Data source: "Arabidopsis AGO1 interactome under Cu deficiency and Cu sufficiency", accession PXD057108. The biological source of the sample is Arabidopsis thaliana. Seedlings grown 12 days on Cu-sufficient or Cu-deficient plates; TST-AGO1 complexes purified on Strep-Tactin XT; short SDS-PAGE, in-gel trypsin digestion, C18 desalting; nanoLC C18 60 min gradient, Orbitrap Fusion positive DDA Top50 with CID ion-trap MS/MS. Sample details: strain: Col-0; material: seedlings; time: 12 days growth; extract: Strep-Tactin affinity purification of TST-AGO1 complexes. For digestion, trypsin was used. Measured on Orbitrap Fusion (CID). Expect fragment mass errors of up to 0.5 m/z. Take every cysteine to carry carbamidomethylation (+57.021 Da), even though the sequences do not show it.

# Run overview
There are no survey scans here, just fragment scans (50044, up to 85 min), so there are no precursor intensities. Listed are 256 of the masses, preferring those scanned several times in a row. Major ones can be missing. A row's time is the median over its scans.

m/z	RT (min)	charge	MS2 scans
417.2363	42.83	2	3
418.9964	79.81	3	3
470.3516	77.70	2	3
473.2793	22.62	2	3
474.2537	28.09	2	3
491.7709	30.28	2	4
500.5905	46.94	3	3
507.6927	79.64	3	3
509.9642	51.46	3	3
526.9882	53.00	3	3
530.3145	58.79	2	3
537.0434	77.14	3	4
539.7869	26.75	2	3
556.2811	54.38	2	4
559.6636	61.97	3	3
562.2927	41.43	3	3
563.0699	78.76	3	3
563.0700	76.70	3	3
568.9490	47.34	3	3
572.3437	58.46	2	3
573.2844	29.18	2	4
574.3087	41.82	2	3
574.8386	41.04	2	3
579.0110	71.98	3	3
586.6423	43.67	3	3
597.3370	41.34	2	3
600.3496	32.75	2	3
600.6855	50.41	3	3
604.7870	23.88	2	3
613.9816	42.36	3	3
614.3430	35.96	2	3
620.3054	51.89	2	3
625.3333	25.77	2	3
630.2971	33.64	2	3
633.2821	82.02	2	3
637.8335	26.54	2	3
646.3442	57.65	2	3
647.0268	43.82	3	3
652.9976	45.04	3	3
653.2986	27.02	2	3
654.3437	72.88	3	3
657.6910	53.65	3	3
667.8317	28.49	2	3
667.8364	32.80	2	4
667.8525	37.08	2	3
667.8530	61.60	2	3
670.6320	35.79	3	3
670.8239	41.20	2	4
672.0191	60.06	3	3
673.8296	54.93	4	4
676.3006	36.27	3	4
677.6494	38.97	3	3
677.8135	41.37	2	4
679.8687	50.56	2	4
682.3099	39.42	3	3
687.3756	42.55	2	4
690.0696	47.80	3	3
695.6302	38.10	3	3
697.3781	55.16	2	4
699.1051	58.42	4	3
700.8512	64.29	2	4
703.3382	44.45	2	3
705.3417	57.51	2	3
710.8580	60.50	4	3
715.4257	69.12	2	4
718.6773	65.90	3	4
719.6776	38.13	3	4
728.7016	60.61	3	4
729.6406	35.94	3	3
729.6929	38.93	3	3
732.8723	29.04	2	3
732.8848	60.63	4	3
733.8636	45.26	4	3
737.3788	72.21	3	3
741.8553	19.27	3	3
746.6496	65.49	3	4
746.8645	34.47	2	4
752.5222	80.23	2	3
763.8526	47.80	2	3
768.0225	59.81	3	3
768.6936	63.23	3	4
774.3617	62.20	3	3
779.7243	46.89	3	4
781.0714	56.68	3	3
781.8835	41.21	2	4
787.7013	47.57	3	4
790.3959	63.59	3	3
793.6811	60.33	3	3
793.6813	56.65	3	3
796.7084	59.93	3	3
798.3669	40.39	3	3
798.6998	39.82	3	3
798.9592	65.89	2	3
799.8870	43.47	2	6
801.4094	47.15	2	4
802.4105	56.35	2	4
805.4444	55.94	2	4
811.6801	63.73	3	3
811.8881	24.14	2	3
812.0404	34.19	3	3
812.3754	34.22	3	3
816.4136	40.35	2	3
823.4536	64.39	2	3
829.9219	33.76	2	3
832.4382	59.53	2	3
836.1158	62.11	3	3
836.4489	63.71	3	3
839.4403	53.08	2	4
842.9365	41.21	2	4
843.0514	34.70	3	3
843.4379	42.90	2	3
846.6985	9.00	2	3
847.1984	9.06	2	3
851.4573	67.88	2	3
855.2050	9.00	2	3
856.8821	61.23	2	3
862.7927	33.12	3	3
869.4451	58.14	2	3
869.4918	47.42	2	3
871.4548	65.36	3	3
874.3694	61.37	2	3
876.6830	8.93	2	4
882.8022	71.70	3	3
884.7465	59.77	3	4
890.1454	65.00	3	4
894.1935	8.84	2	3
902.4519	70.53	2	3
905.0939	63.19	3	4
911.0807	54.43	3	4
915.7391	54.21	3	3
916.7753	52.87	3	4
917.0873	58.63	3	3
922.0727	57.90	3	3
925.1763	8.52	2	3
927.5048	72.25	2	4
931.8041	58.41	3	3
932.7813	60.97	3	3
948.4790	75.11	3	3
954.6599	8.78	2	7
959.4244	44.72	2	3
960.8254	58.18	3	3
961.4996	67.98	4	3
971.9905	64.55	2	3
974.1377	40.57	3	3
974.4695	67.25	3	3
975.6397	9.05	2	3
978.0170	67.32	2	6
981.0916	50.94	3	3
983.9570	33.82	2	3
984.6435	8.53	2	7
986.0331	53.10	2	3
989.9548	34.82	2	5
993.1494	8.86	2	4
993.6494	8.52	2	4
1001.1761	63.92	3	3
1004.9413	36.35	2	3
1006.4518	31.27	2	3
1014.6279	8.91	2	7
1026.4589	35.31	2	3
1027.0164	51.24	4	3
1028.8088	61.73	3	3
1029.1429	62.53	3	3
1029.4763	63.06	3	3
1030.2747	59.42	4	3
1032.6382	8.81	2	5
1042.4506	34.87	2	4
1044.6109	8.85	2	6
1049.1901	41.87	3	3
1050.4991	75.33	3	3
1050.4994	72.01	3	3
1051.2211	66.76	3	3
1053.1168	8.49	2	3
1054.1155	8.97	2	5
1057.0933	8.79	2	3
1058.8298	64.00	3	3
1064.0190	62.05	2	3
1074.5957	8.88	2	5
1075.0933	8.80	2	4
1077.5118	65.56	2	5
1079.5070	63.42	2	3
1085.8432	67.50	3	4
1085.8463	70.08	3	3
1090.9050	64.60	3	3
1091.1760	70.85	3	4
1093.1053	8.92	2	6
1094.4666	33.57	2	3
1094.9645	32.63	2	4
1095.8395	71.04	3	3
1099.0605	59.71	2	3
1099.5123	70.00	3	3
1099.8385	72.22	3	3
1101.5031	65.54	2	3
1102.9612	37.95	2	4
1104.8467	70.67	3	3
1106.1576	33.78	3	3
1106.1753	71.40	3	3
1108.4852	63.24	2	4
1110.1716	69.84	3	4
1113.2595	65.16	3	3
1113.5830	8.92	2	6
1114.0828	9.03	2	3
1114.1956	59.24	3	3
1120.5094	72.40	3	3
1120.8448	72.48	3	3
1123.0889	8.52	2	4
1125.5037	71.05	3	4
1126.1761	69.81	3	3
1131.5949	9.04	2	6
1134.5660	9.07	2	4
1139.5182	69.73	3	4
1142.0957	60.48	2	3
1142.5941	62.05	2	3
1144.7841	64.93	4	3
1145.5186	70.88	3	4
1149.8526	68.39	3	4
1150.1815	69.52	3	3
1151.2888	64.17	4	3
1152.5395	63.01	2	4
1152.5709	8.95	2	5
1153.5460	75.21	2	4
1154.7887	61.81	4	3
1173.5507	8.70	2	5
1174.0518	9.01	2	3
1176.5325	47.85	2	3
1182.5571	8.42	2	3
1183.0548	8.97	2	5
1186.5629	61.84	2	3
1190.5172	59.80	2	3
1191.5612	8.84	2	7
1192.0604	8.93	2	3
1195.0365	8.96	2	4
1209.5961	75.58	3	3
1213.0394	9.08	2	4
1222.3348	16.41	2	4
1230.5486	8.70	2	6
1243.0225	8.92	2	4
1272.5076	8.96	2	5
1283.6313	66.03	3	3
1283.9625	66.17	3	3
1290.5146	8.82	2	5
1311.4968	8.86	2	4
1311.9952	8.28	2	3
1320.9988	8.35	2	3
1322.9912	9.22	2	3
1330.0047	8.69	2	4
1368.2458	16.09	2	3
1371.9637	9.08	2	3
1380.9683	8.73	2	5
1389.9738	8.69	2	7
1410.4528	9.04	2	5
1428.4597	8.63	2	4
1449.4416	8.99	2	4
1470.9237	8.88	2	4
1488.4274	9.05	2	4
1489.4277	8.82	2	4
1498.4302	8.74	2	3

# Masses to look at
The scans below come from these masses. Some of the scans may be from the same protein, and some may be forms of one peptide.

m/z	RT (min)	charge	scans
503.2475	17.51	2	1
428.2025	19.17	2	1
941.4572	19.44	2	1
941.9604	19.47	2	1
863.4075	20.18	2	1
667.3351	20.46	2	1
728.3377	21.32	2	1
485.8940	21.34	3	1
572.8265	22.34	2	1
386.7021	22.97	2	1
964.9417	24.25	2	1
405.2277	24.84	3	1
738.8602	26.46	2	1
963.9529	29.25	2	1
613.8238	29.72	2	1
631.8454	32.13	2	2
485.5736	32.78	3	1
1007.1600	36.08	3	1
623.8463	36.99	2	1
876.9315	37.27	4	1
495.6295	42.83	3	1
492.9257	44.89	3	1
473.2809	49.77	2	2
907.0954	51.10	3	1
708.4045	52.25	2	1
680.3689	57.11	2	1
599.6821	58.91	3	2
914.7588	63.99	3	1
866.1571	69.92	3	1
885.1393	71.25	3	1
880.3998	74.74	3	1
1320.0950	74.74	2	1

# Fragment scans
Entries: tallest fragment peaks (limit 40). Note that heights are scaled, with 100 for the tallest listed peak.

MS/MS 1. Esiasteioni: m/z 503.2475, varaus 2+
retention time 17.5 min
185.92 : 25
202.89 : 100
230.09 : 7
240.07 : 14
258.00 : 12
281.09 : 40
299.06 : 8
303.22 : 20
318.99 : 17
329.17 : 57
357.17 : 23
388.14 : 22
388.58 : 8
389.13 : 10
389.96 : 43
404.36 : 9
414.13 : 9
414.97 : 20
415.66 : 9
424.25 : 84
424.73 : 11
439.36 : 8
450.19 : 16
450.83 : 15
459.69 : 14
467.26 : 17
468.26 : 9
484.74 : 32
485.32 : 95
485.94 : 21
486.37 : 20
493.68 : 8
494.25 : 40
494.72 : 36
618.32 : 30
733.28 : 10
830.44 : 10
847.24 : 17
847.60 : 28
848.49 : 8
Likeliest peptide: SANDDDLKK - 0.99
From: hypothetical protein (At4g28480, A0A178V4Q1)
Labelled peaks: 388.14 is b4 or y3; 424.25 is y7(2+); 459.69 is y8(2+); 494.25 is precursor-H2O(2+); 618.32 is y5; 733.28 is y6; 830.44 is y7-NH3; 847.60 is y7; 848.49 is y7 13C

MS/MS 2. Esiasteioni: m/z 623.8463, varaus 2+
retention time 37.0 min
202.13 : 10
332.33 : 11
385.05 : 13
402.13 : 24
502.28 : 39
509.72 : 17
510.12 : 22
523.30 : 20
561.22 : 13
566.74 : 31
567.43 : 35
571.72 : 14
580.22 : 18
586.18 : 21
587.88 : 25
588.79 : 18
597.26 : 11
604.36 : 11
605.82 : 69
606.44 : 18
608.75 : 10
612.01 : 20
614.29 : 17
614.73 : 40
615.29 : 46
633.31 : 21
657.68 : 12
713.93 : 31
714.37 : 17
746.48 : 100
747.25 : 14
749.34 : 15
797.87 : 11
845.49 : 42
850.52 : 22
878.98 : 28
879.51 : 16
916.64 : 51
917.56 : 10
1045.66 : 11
Likeliest peptide: SNEAVLMGIGKK - 0.99
From: Eukaryotic translation initiation factor isoform 4E (EIF(ISO)4E, O04663)
Labelled peaks: 202.13 is b2; 332.33 is y3; 385.05 is b4-NH3; 402.13 is b4; 502.28 is y5; 523.30 is y10(2+); 580.22 is y11(2+); 597.26 is b6-NH3; 614.29 is b6; 614.73 is precursor-H2O(2+); 633.31 is y6; 746.48 is y7; 845.49 is y8; 916.64 is y9; 917.56 is y9 13C; 1045.66 is y10

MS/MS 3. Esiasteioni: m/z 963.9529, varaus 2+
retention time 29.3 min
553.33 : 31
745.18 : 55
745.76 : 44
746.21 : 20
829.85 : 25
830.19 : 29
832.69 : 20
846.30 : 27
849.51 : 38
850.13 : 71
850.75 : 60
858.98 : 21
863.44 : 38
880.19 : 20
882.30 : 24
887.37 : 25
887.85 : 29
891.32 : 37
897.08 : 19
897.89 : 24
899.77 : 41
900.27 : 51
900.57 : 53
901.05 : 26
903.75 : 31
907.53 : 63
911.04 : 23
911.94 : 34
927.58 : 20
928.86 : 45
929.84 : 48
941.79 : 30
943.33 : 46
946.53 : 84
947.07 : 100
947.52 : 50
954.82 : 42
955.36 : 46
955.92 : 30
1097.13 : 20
Likeliest peptide: SDRDAKFERPGDDFSGK - 0.60; something unlisted - 0.40
From: hypothetical protein (AT9943_LOCUS18664, A0A7G2F6T4), if the peptide is right
Labelled peaks: 553.33 is y5; 955.36 is precursor-H2O(2+)

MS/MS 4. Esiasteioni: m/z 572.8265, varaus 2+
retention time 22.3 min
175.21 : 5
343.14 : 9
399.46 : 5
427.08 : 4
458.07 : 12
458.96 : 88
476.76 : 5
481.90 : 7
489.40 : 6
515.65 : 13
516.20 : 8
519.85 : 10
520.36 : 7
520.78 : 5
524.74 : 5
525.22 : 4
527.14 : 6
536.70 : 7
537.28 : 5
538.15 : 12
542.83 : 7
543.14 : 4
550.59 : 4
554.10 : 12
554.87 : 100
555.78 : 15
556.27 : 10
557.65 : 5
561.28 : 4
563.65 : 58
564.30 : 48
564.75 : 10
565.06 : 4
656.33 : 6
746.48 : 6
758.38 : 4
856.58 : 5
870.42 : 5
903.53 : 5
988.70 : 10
Likeliest peptide: RLEKELSGGR - 0.99
From: Glycerol kinase (GLPK, Q9M8L4)
Labelled peaks: 175.21 is y1; 399.46 is b3; 489.40 is y5; 563.65 is precursor-H2O(2+); 656.33 is b5; 746.48 is y7; 856.58 is b7; 988.70 is y9

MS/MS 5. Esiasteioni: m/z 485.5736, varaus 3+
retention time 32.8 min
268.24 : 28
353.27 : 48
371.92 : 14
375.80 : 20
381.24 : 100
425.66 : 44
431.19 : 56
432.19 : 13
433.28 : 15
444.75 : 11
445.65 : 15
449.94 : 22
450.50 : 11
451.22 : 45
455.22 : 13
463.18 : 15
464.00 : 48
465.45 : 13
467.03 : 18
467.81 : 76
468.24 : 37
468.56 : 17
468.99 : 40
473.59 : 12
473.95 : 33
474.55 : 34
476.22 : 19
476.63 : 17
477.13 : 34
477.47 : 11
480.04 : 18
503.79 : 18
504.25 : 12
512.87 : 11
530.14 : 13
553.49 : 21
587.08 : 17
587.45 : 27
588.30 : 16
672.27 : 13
Likeliest peptide: EKDAFNYGVQQR - 0.90
From: hypothetical protein (AT9943_LOCUS18664, A0A7G2F6T4)
Labelled peaks: 353.27 is b6(2+); 375.80 is y6(2+); 431.19 is y3; 432.19 is y3 13C; 463.18 is b8(2+); 512.87 is b9(2+); 530.14 is y4; 587.45 is y5

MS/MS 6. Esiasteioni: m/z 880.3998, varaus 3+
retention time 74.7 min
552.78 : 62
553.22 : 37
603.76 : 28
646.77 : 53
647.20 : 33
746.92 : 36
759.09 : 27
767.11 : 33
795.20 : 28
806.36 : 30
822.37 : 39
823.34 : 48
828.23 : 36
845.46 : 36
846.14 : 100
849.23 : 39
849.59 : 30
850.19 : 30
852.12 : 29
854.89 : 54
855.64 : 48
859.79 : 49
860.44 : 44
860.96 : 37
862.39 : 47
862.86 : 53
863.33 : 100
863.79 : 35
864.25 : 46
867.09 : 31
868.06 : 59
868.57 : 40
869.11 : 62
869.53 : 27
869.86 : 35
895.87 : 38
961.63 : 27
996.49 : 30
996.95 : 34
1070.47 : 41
Likeliest peptide: SADDIFAEFFGFSTPFGGGGGGTGGQR - 0.60; something unlisted - 0.40
From: hypothetical protein (At4g28480, A0A178V4Q1), if the peptide is right
Labelled peaks: 552.78 is y13(2+); 603.76 is y14(2+); 646.77 is y15(2+); 822.37 is y18(2+); 849.23 is b8; 860.44 is y11; 895.87 is y19(2+); 996.49 is b9

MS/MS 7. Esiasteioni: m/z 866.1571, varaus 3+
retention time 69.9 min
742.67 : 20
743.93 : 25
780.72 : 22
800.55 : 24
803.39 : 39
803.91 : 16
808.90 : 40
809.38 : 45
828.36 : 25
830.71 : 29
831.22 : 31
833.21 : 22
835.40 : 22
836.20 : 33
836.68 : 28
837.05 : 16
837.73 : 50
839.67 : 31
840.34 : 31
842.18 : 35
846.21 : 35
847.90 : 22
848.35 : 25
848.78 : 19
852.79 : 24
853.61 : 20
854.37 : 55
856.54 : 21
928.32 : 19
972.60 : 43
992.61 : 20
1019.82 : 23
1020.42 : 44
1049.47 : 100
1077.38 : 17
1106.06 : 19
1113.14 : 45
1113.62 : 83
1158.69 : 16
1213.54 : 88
Likeliest peptide: VASIQNQLAALSLKDAPIIGSFNPK via the M+1 peak - 0.90
From: Ribonuclease TUDOR 2 (TSN2, Q9FLT0)
Labelled peaks: 742.67 is y21(3+); 743.93 is y14(2+); 800.55 is y15(2+); 809.38 is y23(3+); 836.20 is y16(2+); 854.37 is b8; 928.32 is y18(2+); 972.60 is y9; 1049.47 is y20(2+); 1113.14 is y21(2+); 1158.69 is y11; 1213.54 is y23(2+)

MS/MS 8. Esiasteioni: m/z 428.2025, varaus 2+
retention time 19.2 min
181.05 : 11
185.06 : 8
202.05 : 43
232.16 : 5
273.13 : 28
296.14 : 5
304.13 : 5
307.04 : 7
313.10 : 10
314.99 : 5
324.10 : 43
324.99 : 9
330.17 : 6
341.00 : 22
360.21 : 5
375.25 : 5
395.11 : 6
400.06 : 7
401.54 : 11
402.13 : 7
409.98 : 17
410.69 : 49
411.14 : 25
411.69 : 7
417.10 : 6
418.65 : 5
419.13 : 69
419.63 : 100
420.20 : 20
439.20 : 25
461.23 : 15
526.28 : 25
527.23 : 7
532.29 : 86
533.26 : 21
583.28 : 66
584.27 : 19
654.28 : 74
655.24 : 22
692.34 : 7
Likeliest peptide: SNAGSYTR - 0.98
From: hypothetical protein (AT9943_LOCUS18664, A0A7G2F6T4)
Labelled peaks: 185.06 is b2-NH3; 202.05 is b2; 273.13 is b3; 313.10 is b4-NH3; 330.17 is b4; 400.06 is b5-NH3; 417.10 is b5; 419.63 is precursor-H2O(2+); 439.20 is y3; 526.28 is y4; 527.23 is y4 13C; 583.28 is y5; 584.27 is y5 13C; 654.28 is y6; 655.24 is y6 13C

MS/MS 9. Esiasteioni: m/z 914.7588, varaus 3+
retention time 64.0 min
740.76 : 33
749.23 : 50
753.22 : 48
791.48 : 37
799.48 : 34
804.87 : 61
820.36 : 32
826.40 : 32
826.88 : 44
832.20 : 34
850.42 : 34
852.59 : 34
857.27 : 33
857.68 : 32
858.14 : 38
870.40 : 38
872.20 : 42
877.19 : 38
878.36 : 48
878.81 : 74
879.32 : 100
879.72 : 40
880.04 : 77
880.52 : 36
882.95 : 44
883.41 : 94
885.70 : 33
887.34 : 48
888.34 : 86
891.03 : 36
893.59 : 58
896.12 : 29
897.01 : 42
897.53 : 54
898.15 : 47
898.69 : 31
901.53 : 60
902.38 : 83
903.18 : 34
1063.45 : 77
Likeliest peptide: LADCSSTDPEVSEIFIVEGDSAGGSAK via the M+1 peak - 0.60; something unlisted - 0.40
From: DNA gyrase subunit B, mitochondrial (GYRBM, Q94BZ7), if the peptide is right
Labelled peaks: 749.23 is y9; 826.40 is b15(2+); 878.36 is y10; 882.95 is b16(2+); 898.15 is y18(2+)

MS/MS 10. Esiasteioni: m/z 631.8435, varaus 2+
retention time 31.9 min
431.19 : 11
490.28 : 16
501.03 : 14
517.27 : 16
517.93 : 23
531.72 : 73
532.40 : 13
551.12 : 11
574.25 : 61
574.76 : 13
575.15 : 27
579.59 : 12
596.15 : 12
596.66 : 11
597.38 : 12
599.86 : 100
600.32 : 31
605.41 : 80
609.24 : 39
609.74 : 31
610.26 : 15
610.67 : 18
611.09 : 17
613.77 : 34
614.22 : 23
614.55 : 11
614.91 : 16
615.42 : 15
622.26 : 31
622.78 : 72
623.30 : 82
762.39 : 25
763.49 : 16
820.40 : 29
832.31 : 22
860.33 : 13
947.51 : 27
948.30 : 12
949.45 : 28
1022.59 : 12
Against scan 2, the neutral mass is about 15.99 Da heavier. Shared peaks include scan 2's b6. Moved by the same mass, divided by the ion's charge: that scan's y7 to 762.39, y10(2+) to 531.72.
Likeliest peptide: SNEAVLM(ox)GIGKK - 0.90
From: Eukaryotic translation initiation factor isoform 4E (EIF(ISO)4E, O04663)
Labelled peaks: 501.03 is b5; 531.72 is y10(2+); 614.22 is b6; 622.78 is precursor-H2O(2+); 762.39 is y7

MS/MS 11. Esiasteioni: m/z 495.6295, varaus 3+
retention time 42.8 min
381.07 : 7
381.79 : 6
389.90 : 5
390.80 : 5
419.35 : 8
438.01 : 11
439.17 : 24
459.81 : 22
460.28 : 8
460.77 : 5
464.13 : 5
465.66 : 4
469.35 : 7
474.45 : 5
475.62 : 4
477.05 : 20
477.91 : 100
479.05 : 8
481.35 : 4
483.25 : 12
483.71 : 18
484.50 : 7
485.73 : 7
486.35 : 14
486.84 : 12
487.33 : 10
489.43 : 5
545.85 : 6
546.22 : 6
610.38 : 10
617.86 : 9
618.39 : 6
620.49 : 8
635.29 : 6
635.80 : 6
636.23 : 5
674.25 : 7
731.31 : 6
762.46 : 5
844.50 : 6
Likeliest peptide: HLGVAGLGGLGHVAVK - 0.99
From: Probable cinnamyl alcohol dehydrogenase 9 (CAD9, P42734)
Labelled peaks: 390.80 is y8(2+); 419.35 is y9(2+); 460.28 is b5-H2O; 610.38 is y6; 617.86 is y14(2+); 762.46 is b9

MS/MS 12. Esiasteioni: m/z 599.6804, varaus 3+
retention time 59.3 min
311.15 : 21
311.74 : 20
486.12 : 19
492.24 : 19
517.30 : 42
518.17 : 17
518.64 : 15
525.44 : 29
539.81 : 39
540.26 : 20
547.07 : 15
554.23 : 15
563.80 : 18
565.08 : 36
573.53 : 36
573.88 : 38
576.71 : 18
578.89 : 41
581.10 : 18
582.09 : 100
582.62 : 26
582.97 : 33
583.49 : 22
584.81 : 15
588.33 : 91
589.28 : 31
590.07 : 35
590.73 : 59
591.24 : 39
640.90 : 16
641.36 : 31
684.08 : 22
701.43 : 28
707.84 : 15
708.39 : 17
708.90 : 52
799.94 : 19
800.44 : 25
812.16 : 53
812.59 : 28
Likeliest peptide: VVALAAGSNVTLLADQVR - 0.90
From: 1-deoxy-D-xylulose 5-phosphate reductoisomerase, chloroplastic (DXR, Q9XFS9)
Labelled peaks: 492.24 is b11(2+); 517.30 is y4; 518.17 is y4 13C; 525.44 is b6; 539.81 is b12-H2O(2+); 565.08 is y10(2+); 588.33 is y5; 589.28 is y5 13C; 641.36 is b14(2+); 701.43 is y6; 707.84 is y14(2+); 800.44 is y16(2+); 812.16 is b17(2+)

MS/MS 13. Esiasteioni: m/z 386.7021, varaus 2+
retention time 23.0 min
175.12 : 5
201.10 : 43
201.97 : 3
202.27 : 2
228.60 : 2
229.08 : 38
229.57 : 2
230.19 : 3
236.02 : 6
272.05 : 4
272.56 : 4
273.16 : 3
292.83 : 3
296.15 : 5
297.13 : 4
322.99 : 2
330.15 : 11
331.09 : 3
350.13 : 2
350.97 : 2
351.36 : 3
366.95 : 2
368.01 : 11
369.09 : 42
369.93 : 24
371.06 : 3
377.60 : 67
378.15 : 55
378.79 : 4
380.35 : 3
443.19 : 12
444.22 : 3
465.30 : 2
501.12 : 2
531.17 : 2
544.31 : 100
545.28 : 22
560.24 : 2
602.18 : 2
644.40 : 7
Likeliest peptide: DITGNPR - 0.45; something unlisted - 0.55
From: Heat shock 70 kDa protein 1 (HSP70-1, P22953) (or a close relative), if the peptide is right
Labelled peaks: 175.12 is y1; 201.10 is a2; 229.08 is b2; 272.05 is y2; 330.15 is b3; 369.09 is b4-H2O or y3-NH3; 377.60 is precursor-H2O(2+); 443.19 is y4; 444.22 is y4 13C; 544.31 is y5; 545.28 is y5 13C

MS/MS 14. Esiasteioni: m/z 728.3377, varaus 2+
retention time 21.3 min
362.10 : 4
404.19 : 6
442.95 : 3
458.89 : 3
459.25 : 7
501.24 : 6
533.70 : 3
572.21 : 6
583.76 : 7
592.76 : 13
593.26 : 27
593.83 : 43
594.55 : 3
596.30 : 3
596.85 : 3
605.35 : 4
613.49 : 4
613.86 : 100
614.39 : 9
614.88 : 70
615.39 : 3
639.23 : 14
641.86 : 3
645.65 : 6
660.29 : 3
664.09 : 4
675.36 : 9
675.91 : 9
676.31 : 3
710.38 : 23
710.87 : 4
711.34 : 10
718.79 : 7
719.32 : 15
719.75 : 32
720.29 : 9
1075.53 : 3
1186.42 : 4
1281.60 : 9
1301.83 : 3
Likeliest peptide: NDGREMYGETKR - 0.99
From: hypothetical protein (AT9943_LOCUS18664, A0A7G2F6T4)
Labelled peaks: 404.19 is y3; 613.86 is y10(2+); 675.36 is a6; 719.32 is precursor-H2O(2+); 1281.60 is b11

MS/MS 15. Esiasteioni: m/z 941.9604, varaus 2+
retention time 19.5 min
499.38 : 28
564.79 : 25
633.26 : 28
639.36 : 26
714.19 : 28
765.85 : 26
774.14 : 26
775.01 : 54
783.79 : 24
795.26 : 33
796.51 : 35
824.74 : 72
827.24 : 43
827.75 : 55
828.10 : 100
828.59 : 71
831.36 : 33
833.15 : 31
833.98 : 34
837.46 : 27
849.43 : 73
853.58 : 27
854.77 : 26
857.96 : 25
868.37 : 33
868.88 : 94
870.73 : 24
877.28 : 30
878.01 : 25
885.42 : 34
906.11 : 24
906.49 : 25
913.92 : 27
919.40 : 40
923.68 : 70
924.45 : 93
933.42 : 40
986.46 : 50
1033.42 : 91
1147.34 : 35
Likeliest peptide: RSHEEGVTHPSSSSSVAK via the M+1 peak - 0.70; something unlisted - 0.30
From: hypothetical protein (AT9943_LOCUS18664, A0A7G2F6T4), if the peptide is right
Labelled peaks: 639.36 is b5; 795.26 is b7; 849.43 is y9; 868.37 is b17(2+) or a8; 986.46 is y10; 1033.42 is b9

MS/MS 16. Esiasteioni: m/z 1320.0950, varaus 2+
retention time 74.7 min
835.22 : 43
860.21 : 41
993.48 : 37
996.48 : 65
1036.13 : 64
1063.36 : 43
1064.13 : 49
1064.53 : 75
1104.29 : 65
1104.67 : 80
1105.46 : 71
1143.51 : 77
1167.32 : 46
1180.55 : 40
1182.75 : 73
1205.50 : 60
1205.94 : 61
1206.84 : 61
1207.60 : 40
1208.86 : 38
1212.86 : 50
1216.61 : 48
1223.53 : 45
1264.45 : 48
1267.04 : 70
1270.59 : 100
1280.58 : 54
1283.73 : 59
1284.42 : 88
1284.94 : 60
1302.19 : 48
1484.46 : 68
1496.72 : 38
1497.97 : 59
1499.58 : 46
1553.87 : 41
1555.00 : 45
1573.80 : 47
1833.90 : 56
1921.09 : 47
Likeliest peptide: SADDIFAEFFGFSTPFGGGGGGTGGQR - 0.60; something unlisted - 0.40
From: hypothetical protein (At4g28480, A0A178V4Q1), if the peptide is right
Labelled peaks: 860.21 is y11; 996.48 is b9; 1104.67 is y13; 1143.51 is b10; 1205.50 is y14; 1496.72 is y17

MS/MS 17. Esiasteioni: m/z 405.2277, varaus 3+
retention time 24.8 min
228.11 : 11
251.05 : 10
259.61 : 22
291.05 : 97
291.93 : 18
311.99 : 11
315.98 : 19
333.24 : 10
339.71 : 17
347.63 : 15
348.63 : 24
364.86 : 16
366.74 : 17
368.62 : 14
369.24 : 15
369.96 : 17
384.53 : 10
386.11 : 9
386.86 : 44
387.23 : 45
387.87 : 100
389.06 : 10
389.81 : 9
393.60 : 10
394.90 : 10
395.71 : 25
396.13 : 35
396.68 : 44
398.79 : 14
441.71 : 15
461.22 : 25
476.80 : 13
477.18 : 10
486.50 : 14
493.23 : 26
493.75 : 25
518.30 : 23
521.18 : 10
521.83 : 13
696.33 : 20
Likeliest peptide: VRPETIGQASR - 0.99
From: tRNA uridine 5-carboxymethylaminomethyl modification enzyme C-terminal subdomain domain-containing protein (AXX17_At2g08580, A0A178VS88)
Labelled peaks: 228.11 is a2; 259.61 is y5(2+); 333.24 is y3; 348.63 is b6(2+); 366.74 is y7(2+); 461.22 is y4; 476.80 is b9(2+); 518.30 is y5; 696.33 is b6

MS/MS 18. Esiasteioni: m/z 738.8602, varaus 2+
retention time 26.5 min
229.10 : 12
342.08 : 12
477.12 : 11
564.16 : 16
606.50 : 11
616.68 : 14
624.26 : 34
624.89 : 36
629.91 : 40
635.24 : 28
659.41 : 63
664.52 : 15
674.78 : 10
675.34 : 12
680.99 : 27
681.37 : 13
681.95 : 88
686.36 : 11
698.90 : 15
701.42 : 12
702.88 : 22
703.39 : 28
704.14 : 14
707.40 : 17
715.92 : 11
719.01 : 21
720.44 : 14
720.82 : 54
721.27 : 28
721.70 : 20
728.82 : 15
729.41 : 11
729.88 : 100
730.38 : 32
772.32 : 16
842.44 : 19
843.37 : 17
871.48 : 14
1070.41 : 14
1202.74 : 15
Likeliest peptide: FATNGDVHASSGVSK - 0.90
From: Paired amphipathic helix protein Sin3-like 2 (SNL2, Q9LFQ3)
Labelled peaks: 477.12 is y5; 564.16 is y6; 629.91 is y13(2+); 635.24 is y7; 729.88 is precursor-H2O(2+); 772.32 is y8; 842.44 is b8; 871.48 is y9; 1070.41 is b11-NH3

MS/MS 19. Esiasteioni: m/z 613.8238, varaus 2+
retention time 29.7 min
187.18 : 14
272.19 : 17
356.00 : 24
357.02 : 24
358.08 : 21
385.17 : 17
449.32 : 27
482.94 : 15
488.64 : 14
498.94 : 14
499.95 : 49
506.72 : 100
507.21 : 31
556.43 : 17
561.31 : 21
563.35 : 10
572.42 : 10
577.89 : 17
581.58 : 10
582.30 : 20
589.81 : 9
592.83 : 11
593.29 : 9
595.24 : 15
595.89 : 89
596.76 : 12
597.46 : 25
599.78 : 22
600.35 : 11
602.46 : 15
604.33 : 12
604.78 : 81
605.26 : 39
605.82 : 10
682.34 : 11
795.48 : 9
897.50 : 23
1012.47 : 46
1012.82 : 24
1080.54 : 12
Likeliest peptide: TIDGGTHIEGVK - 0.99
From: DNA gyrase subunit B, mitochondrial (GYRBM, Q94BZ7) (or a close relative)
Labelled peaks: 187.18 is a2; 449.32 is y9(2+); 506.72 is y10(2+); 563.35 is y11(2+); 604.78 is precursor-H2O(2+); 682.34 is b7 or y6; 795.48 is b8; 897.50 is y9; 1012.47 is y10; 1080.54 is b11

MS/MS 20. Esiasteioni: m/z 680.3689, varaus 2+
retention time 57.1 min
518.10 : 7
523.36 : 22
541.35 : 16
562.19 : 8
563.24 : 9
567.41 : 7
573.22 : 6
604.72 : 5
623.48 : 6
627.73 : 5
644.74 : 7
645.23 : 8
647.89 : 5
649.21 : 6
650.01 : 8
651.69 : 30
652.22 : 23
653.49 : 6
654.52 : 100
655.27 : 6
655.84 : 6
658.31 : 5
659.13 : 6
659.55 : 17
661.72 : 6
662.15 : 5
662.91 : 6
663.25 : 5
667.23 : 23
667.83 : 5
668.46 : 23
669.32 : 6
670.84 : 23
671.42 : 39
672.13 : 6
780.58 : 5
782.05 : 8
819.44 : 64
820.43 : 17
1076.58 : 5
Likeliest peptide: GLLGSIPDNAFQK - 0.40; something unlisted - 0.60
From: Protein RETICULATA-RELATED 5, chloroplastic (RER5, Q9SIY5) (or a close relative), if the peptide is right
Labelled peaks: 523.36 is b6-H2O; 541.35 is b6; 652.22 is y12(2+); 671.42 is precursor-H2O(2+); 819.44 is y7; 820.43 is y7 13C; 1076.58 is y10

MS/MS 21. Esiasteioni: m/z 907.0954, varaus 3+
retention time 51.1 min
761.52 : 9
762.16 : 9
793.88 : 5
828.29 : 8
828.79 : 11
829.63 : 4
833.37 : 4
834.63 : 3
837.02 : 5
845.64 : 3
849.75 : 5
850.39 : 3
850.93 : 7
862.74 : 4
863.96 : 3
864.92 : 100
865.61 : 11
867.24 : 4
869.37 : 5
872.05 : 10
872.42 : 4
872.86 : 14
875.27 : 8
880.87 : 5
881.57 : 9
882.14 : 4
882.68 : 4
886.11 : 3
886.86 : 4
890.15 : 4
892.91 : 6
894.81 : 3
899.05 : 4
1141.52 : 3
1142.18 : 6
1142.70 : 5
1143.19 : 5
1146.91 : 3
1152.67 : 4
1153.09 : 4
Likeliest peptide: unassigned

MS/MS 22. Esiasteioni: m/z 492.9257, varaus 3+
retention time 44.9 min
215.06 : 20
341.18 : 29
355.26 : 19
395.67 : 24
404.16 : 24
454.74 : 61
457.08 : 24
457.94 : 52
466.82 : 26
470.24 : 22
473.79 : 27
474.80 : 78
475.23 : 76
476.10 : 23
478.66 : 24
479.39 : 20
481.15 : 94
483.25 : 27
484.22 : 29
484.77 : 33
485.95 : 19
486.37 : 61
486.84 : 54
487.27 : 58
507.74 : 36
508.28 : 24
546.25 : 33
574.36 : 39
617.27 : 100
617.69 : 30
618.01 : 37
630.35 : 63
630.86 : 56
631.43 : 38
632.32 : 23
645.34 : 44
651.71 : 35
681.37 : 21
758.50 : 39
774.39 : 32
Likeliest peptide: DKSGVLSPFHFSR - 0.90
From: Probable cinnamyl alcohol dehydrogenase 9 (CAD9, P42734)
Labelled peaks: 395.67 is y6(2+); 454.74 is y12(3+); 470.24 is b5-NH3; 546.25 is y4; 617.27 is y11(2+); 651.71 is b12(2+); 681.37 is y12(2+)

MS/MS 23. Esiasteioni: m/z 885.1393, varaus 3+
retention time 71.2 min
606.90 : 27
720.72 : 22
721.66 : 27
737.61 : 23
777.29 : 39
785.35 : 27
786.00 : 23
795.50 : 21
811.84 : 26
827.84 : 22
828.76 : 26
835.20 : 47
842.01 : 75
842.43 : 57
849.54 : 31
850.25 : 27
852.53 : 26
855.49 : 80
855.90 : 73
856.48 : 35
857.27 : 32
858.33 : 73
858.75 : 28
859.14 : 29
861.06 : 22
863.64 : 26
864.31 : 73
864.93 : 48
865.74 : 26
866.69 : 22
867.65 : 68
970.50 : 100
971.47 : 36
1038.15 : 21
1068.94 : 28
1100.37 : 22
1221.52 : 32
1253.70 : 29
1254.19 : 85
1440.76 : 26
Likeliest peptide: IVNDGETVLKEIELEDPLENVGVK via the M+1 peak - 0.90
Labelled peaks: 606.90 is y11(2+); 720.72 is b13(2+); 777.29 is b14(2+); 842.01 is b15(2+); 855.49 is y8; 970.50 is y9; 971.47 is y9 13C; 1253.70 is b23(2+); 1440.76 is b13

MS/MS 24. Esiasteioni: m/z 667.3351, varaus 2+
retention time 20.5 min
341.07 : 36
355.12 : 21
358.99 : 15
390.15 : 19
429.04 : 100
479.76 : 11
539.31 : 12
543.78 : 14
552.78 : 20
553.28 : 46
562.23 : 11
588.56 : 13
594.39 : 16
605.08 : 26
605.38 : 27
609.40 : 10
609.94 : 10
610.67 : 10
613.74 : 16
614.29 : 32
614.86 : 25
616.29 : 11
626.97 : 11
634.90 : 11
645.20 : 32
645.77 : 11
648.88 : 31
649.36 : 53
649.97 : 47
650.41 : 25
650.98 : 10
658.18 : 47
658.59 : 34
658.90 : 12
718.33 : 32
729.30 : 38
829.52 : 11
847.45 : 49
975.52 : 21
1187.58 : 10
Likeliest peptide: TGAEKEISQNEK - 0.99
From: hypothetical protein (AT9943_LOCUS18664, A0A7G2F6T4)
Labelled peaks: 341.07 is b4-H2O; 358.99 is b4; 390.15 is y3; 552.78 is y9(2+); 588.56 is y10(2+); 594.39 is b11(2+); 605.38 is y5; 616.29 is b6; 658.18 is precursor-H2O(2+); 718.33 is y6; 729.30 is b7; 847.45 is y7; 975.52 is y8; 1187.58 is b11

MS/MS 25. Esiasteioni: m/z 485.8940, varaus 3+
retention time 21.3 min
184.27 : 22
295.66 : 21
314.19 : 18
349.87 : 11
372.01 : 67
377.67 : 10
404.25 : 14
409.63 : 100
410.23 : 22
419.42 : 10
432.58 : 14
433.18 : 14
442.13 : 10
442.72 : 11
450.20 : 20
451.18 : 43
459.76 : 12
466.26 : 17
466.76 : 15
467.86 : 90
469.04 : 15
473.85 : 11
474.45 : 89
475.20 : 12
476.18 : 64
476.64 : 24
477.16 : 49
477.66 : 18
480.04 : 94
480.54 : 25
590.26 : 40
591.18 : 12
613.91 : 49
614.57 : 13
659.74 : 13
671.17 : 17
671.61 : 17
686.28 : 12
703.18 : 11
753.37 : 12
Likeliest peptide: NDGREMYGETKR - 0.99
From: hypothetical protein (AT9943_LOCUS18664, A0A7G2F6T4)
Labelled peaks: 295.66 is y7(3+) or y5(2+); 377.67 is y6(2+); 404.25 is y3; 409.63 is y10(3+); 442.72 is y7(2+); 480.04 is precursor-H2O(3+); 590.26 is y5; 591.18 is y5 13C; 613.91 is y10(2+); 671.61 is y11(2+); 703.18 is b6; 753.37 is y6

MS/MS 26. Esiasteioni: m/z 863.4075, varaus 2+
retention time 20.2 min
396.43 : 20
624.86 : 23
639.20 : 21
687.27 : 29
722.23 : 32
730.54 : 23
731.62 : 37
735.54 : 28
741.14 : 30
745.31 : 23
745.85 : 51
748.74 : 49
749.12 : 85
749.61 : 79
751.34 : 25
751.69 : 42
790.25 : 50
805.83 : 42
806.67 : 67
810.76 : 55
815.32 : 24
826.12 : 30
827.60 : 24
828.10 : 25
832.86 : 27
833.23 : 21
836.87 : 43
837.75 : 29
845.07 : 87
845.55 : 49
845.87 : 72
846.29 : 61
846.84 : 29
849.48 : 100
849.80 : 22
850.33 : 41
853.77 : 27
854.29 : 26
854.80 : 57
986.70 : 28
Likeliest peptide: SHEEGVTHPSSSSSVAK - 0.90
From: hypothetical protein (AT9943_LOCUS18664, A0A7G2F6T4)
Labelled peaks: 639.20 is b6; 722.23 is b7-H2O; 751.69 is y15(2+); 849.48 is y9; 854.80 is precursor-H2O(2+); 986.70 is y10

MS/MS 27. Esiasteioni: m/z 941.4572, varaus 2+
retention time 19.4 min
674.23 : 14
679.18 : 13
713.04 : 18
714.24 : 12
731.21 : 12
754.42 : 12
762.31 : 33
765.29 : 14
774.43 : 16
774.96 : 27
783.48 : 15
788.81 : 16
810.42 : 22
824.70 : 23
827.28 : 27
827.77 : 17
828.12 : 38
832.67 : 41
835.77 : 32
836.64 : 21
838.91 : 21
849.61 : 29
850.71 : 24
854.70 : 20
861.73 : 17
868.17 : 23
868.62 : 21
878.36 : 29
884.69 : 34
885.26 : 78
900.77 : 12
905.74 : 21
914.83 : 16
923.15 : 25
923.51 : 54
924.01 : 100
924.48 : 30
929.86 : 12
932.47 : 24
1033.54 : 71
Likeliest peptide: RSHEEGVTHPSSSSSVAK - 0.60; something unlisted - 0.40
From: hypothetical protein (AT9943_LOCUS18664, A0A7G2F6T4), if the peptide is right
Labelled peaks: 679.18 is b6-NH3; 849.61 is y9; 878.36 is b8-H2O; 932.47 is precursor-H2O(2+); 1033.54 is b9

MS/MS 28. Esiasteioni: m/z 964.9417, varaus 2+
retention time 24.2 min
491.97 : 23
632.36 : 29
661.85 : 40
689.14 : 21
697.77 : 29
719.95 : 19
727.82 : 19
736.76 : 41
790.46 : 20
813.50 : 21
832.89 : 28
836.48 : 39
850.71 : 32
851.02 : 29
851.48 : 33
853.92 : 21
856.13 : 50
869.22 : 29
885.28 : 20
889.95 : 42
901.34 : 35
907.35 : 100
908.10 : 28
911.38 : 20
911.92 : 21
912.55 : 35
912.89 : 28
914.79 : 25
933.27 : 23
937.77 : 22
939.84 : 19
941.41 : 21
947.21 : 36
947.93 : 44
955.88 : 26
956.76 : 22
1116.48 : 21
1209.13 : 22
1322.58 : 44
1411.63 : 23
Likeliest peptide: DTKFDRENQNYNEQK - 0.90
From: hypothetical protein (AT9943_LOCUS18664, A0A7G2F6T4)
Labelled peaks: 661.85 is y10(2+); 907.35 is y14(2+); 955.88 is precursor-H2O(2+); 1116.48 is b9-H2O; 1322.58 is y10; 1411.63 is b11

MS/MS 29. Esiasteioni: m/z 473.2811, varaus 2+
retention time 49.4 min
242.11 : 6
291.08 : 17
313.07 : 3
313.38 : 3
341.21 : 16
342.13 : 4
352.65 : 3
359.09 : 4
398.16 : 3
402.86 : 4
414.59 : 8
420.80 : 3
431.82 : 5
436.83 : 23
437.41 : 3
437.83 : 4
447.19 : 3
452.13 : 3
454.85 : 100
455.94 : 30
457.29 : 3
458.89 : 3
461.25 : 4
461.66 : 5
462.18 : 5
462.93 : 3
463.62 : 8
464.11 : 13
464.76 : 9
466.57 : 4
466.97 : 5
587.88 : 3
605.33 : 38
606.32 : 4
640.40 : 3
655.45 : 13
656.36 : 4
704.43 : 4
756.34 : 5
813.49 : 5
Likeliest peptide: unidentified

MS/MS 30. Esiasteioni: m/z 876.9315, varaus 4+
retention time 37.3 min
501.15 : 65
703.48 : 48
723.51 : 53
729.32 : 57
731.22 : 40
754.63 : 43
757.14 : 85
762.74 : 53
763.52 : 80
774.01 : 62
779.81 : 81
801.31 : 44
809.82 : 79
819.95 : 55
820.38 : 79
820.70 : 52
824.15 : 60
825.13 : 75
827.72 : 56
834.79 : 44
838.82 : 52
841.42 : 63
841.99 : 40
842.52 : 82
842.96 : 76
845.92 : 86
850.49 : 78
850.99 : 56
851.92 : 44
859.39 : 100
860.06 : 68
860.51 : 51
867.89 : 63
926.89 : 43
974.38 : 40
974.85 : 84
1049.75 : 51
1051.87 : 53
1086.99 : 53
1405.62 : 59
Likeliest peptide: TGAEKEISQNEKELGEASAKPSEQEYVAPEQK - 0.60; something unlisted - 0.40
From: hypothetical protein (AT9943_LOCUS18664, A0A7G2F6T4), if the peptide is right
Labelled peaks: 501.15 is y4; 729.32 is b7; 974.85 is y18(2+); 1049.75 is y28(3+)

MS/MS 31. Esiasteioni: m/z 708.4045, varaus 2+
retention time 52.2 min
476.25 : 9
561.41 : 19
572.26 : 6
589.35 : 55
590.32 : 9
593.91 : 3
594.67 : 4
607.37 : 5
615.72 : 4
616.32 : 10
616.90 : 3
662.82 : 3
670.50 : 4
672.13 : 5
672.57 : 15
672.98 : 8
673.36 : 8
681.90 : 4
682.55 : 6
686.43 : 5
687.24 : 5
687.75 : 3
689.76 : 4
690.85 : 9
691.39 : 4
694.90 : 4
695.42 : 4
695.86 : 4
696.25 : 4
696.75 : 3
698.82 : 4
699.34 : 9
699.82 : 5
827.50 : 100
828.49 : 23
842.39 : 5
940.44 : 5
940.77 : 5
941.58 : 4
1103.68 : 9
Likeliest peptide: LAQYIPLNGGTLR - 0.99
From: Probable pectin methyltransferase QUA3 (QUA3, Q93W95)
Labelled peaks: 476.25 is b4; 561.41 is a5; 572.26 is b5-NH3; 589.35 is b5; 590.32 is b5 13C; 616.32 is y11(2+); 686.43 is b6; 699.34 is precursor-H2O(2+); 827.50 is y8; 828.49 is y8 13C; 1103.68 is y10

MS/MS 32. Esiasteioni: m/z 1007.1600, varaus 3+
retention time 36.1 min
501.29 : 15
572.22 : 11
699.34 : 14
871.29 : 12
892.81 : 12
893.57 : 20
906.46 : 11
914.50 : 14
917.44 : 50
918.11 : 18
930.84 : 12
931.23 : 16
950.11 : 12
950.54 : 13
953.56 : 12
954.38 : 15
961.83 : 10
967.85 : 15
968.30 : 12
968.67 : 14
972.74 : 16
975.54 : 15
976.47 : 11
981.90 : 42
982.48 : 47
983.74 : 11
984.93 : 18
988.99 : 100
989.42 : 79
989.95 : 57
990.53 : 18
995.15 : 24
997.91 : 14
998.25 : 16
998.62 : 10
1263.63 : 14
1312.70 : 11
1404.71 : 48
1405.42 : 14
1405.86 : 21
Likeliest peptide: EISQNEKELGEASAKPSEQEYVAPEQK via the M+1 peak - 0.60; something unlisted - 0.40
From: hypothetical protein (AT9943_LOCUS18664, A0A7G2F6T4), if the peptide is right
Labelled peaks: 501.29 is y4; 572.22 is y5 or b5; 699.34 is b13-H2O(2+); 1404.71 is y12

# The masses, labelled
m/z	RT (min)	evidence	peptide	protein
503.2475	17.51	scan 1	SANDDDLKK	hypothetical protein (A0A178V4Q1)
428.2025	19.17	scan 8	SNAGSYTR	hypothetical protein (A0A7G2F6T4)
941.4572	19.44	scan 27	RSHEEGVTHPSSSSSVAK (uncertain)	hypothetical protein (A0A7G2F6T4), if the peptide is right
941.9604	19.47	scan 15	RSHEEGVTHPSSSSSVAK via the M+1 peak (uncertain)	hypothetical protein (A0A7G2F6T4), if the peptide is right
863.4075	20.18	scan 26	SHEEGVTHPSSSSSVAK	hypothetical protein (A0A7G2F6T4)
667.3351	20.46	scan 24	TGAEKEISQNEK	hypothetical protein (A0A7G2F6T4)
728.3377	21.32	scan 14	NDGREMYGETKR	hypothetical protein (A0A7G2F6T4)
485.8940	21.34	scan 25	NDGREMYGETKR	hypothetical protein (A0A7G2F6T4)
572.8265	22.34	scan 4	RLEKELSGGR	GLPK
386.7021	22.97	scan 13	DITGNPR (only a guess)	HSP70-1 (or a close relative), if the peptide is right
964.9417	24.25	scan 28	DTKFDRENQNYNEQK	hypothetical protein (A0A7G2F6T4)
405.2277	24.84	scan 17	VRPETIGQASR	tRNA uridine 5-carboxymethylaminomethyl modification enzyme C-terminal subdomain domain-containing protein (A0A178VS88)
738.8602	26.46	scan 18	FATNGDVHASSGVSK	SNL2
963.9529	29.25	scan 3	SDRDAKFERPGDDFSGK (uncertain)	hypothetical protein (A0A7G2F6T4), if the peptide is right
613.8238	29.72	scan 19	TIDGGTHIEGVK	GYRBM (or a close relative)
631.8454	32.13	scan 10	SNEAVLM(ox)GIGKK	EIF(ISO)4E
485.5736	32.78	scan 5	EKDAFNYGVQQR	hypothetical protein (A0A7G2F6T4)
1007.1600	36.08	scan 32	EISQNEKELGEASAKPSEQEYVAPEQK via the M+1 peak (uncertain)	hypothetical protein (A0A7G2F6T4), if the peptide is right
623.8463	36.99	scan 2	SNEAVLMGIGKK	EIF(ISO)4E
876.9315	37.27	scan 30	TGAEKEISQNEKELGEASAKPSEQEYVAPEQK (uncertain)	hypothetical protein (A0A7G2F6T4), if the peptide is right
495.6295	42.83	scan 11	HLGVAGLGGLGHVAVK	CAD9
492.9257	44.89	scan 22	DKSGVLSPFHFSR	CAD9
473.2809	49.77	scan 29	unlabelled	-
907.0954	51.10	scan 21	unlabelled	-
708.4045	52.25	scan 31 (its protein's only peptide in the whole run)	LAQYIPLNGGTLR	QUA3 (rests on one peptide)
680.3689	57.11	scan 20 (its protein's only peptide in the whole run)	GLLGSIPDNAFQK (only a guess)	RER5 (or a close relative), if the peptide is right (rests on one peptide)
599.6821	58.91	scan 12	VVALAAGSNVTLLADQVR	DXR
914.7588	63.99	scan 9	LADCSSTDPEVSEIFIVEGDSAGGSAK via the M+1 peak (uncertain)	GYRBM, if the peptide is right
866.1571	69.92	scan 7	VASIQNQLAALSLKDAPIIGSFNPK via the M+1 peak	TSN2
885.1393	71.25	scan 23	IVNDGETVLKEIELEDPLENVGVK via the M+1 peak	-
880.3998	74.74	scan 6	SADDIFAEFFGFSTPFGGGGGGTGGQR (uncertain)	hypothetical protein (A0A178V4Q1), if the peptide is right
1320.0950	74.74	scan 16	SADDIFAEFFGFSTPFGGGGGGTGGQR (uncertain)	hypothetical protein (A0A178V4Q1), if the peptide is right

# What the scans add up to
- Scans 5, 8, 14, 24, 25, 26 and 28: 6 peptides of hypothetical protein (AT9943_LOCUS18664, A0A7G2F6T4). These scans cover residues 8-24, 212-223, 247-269, 431-442 and 518-529 of its 966 residues. Scans 3, 15, 27, 30 and 32 may belong here too.
- Scans 11 and 22: 2 peptides of Probable cinnamyl alcohol dehydrogenase 9 (CAD9, P42734). These scans cover residues 20-32 and 186-201 of its 360 residues.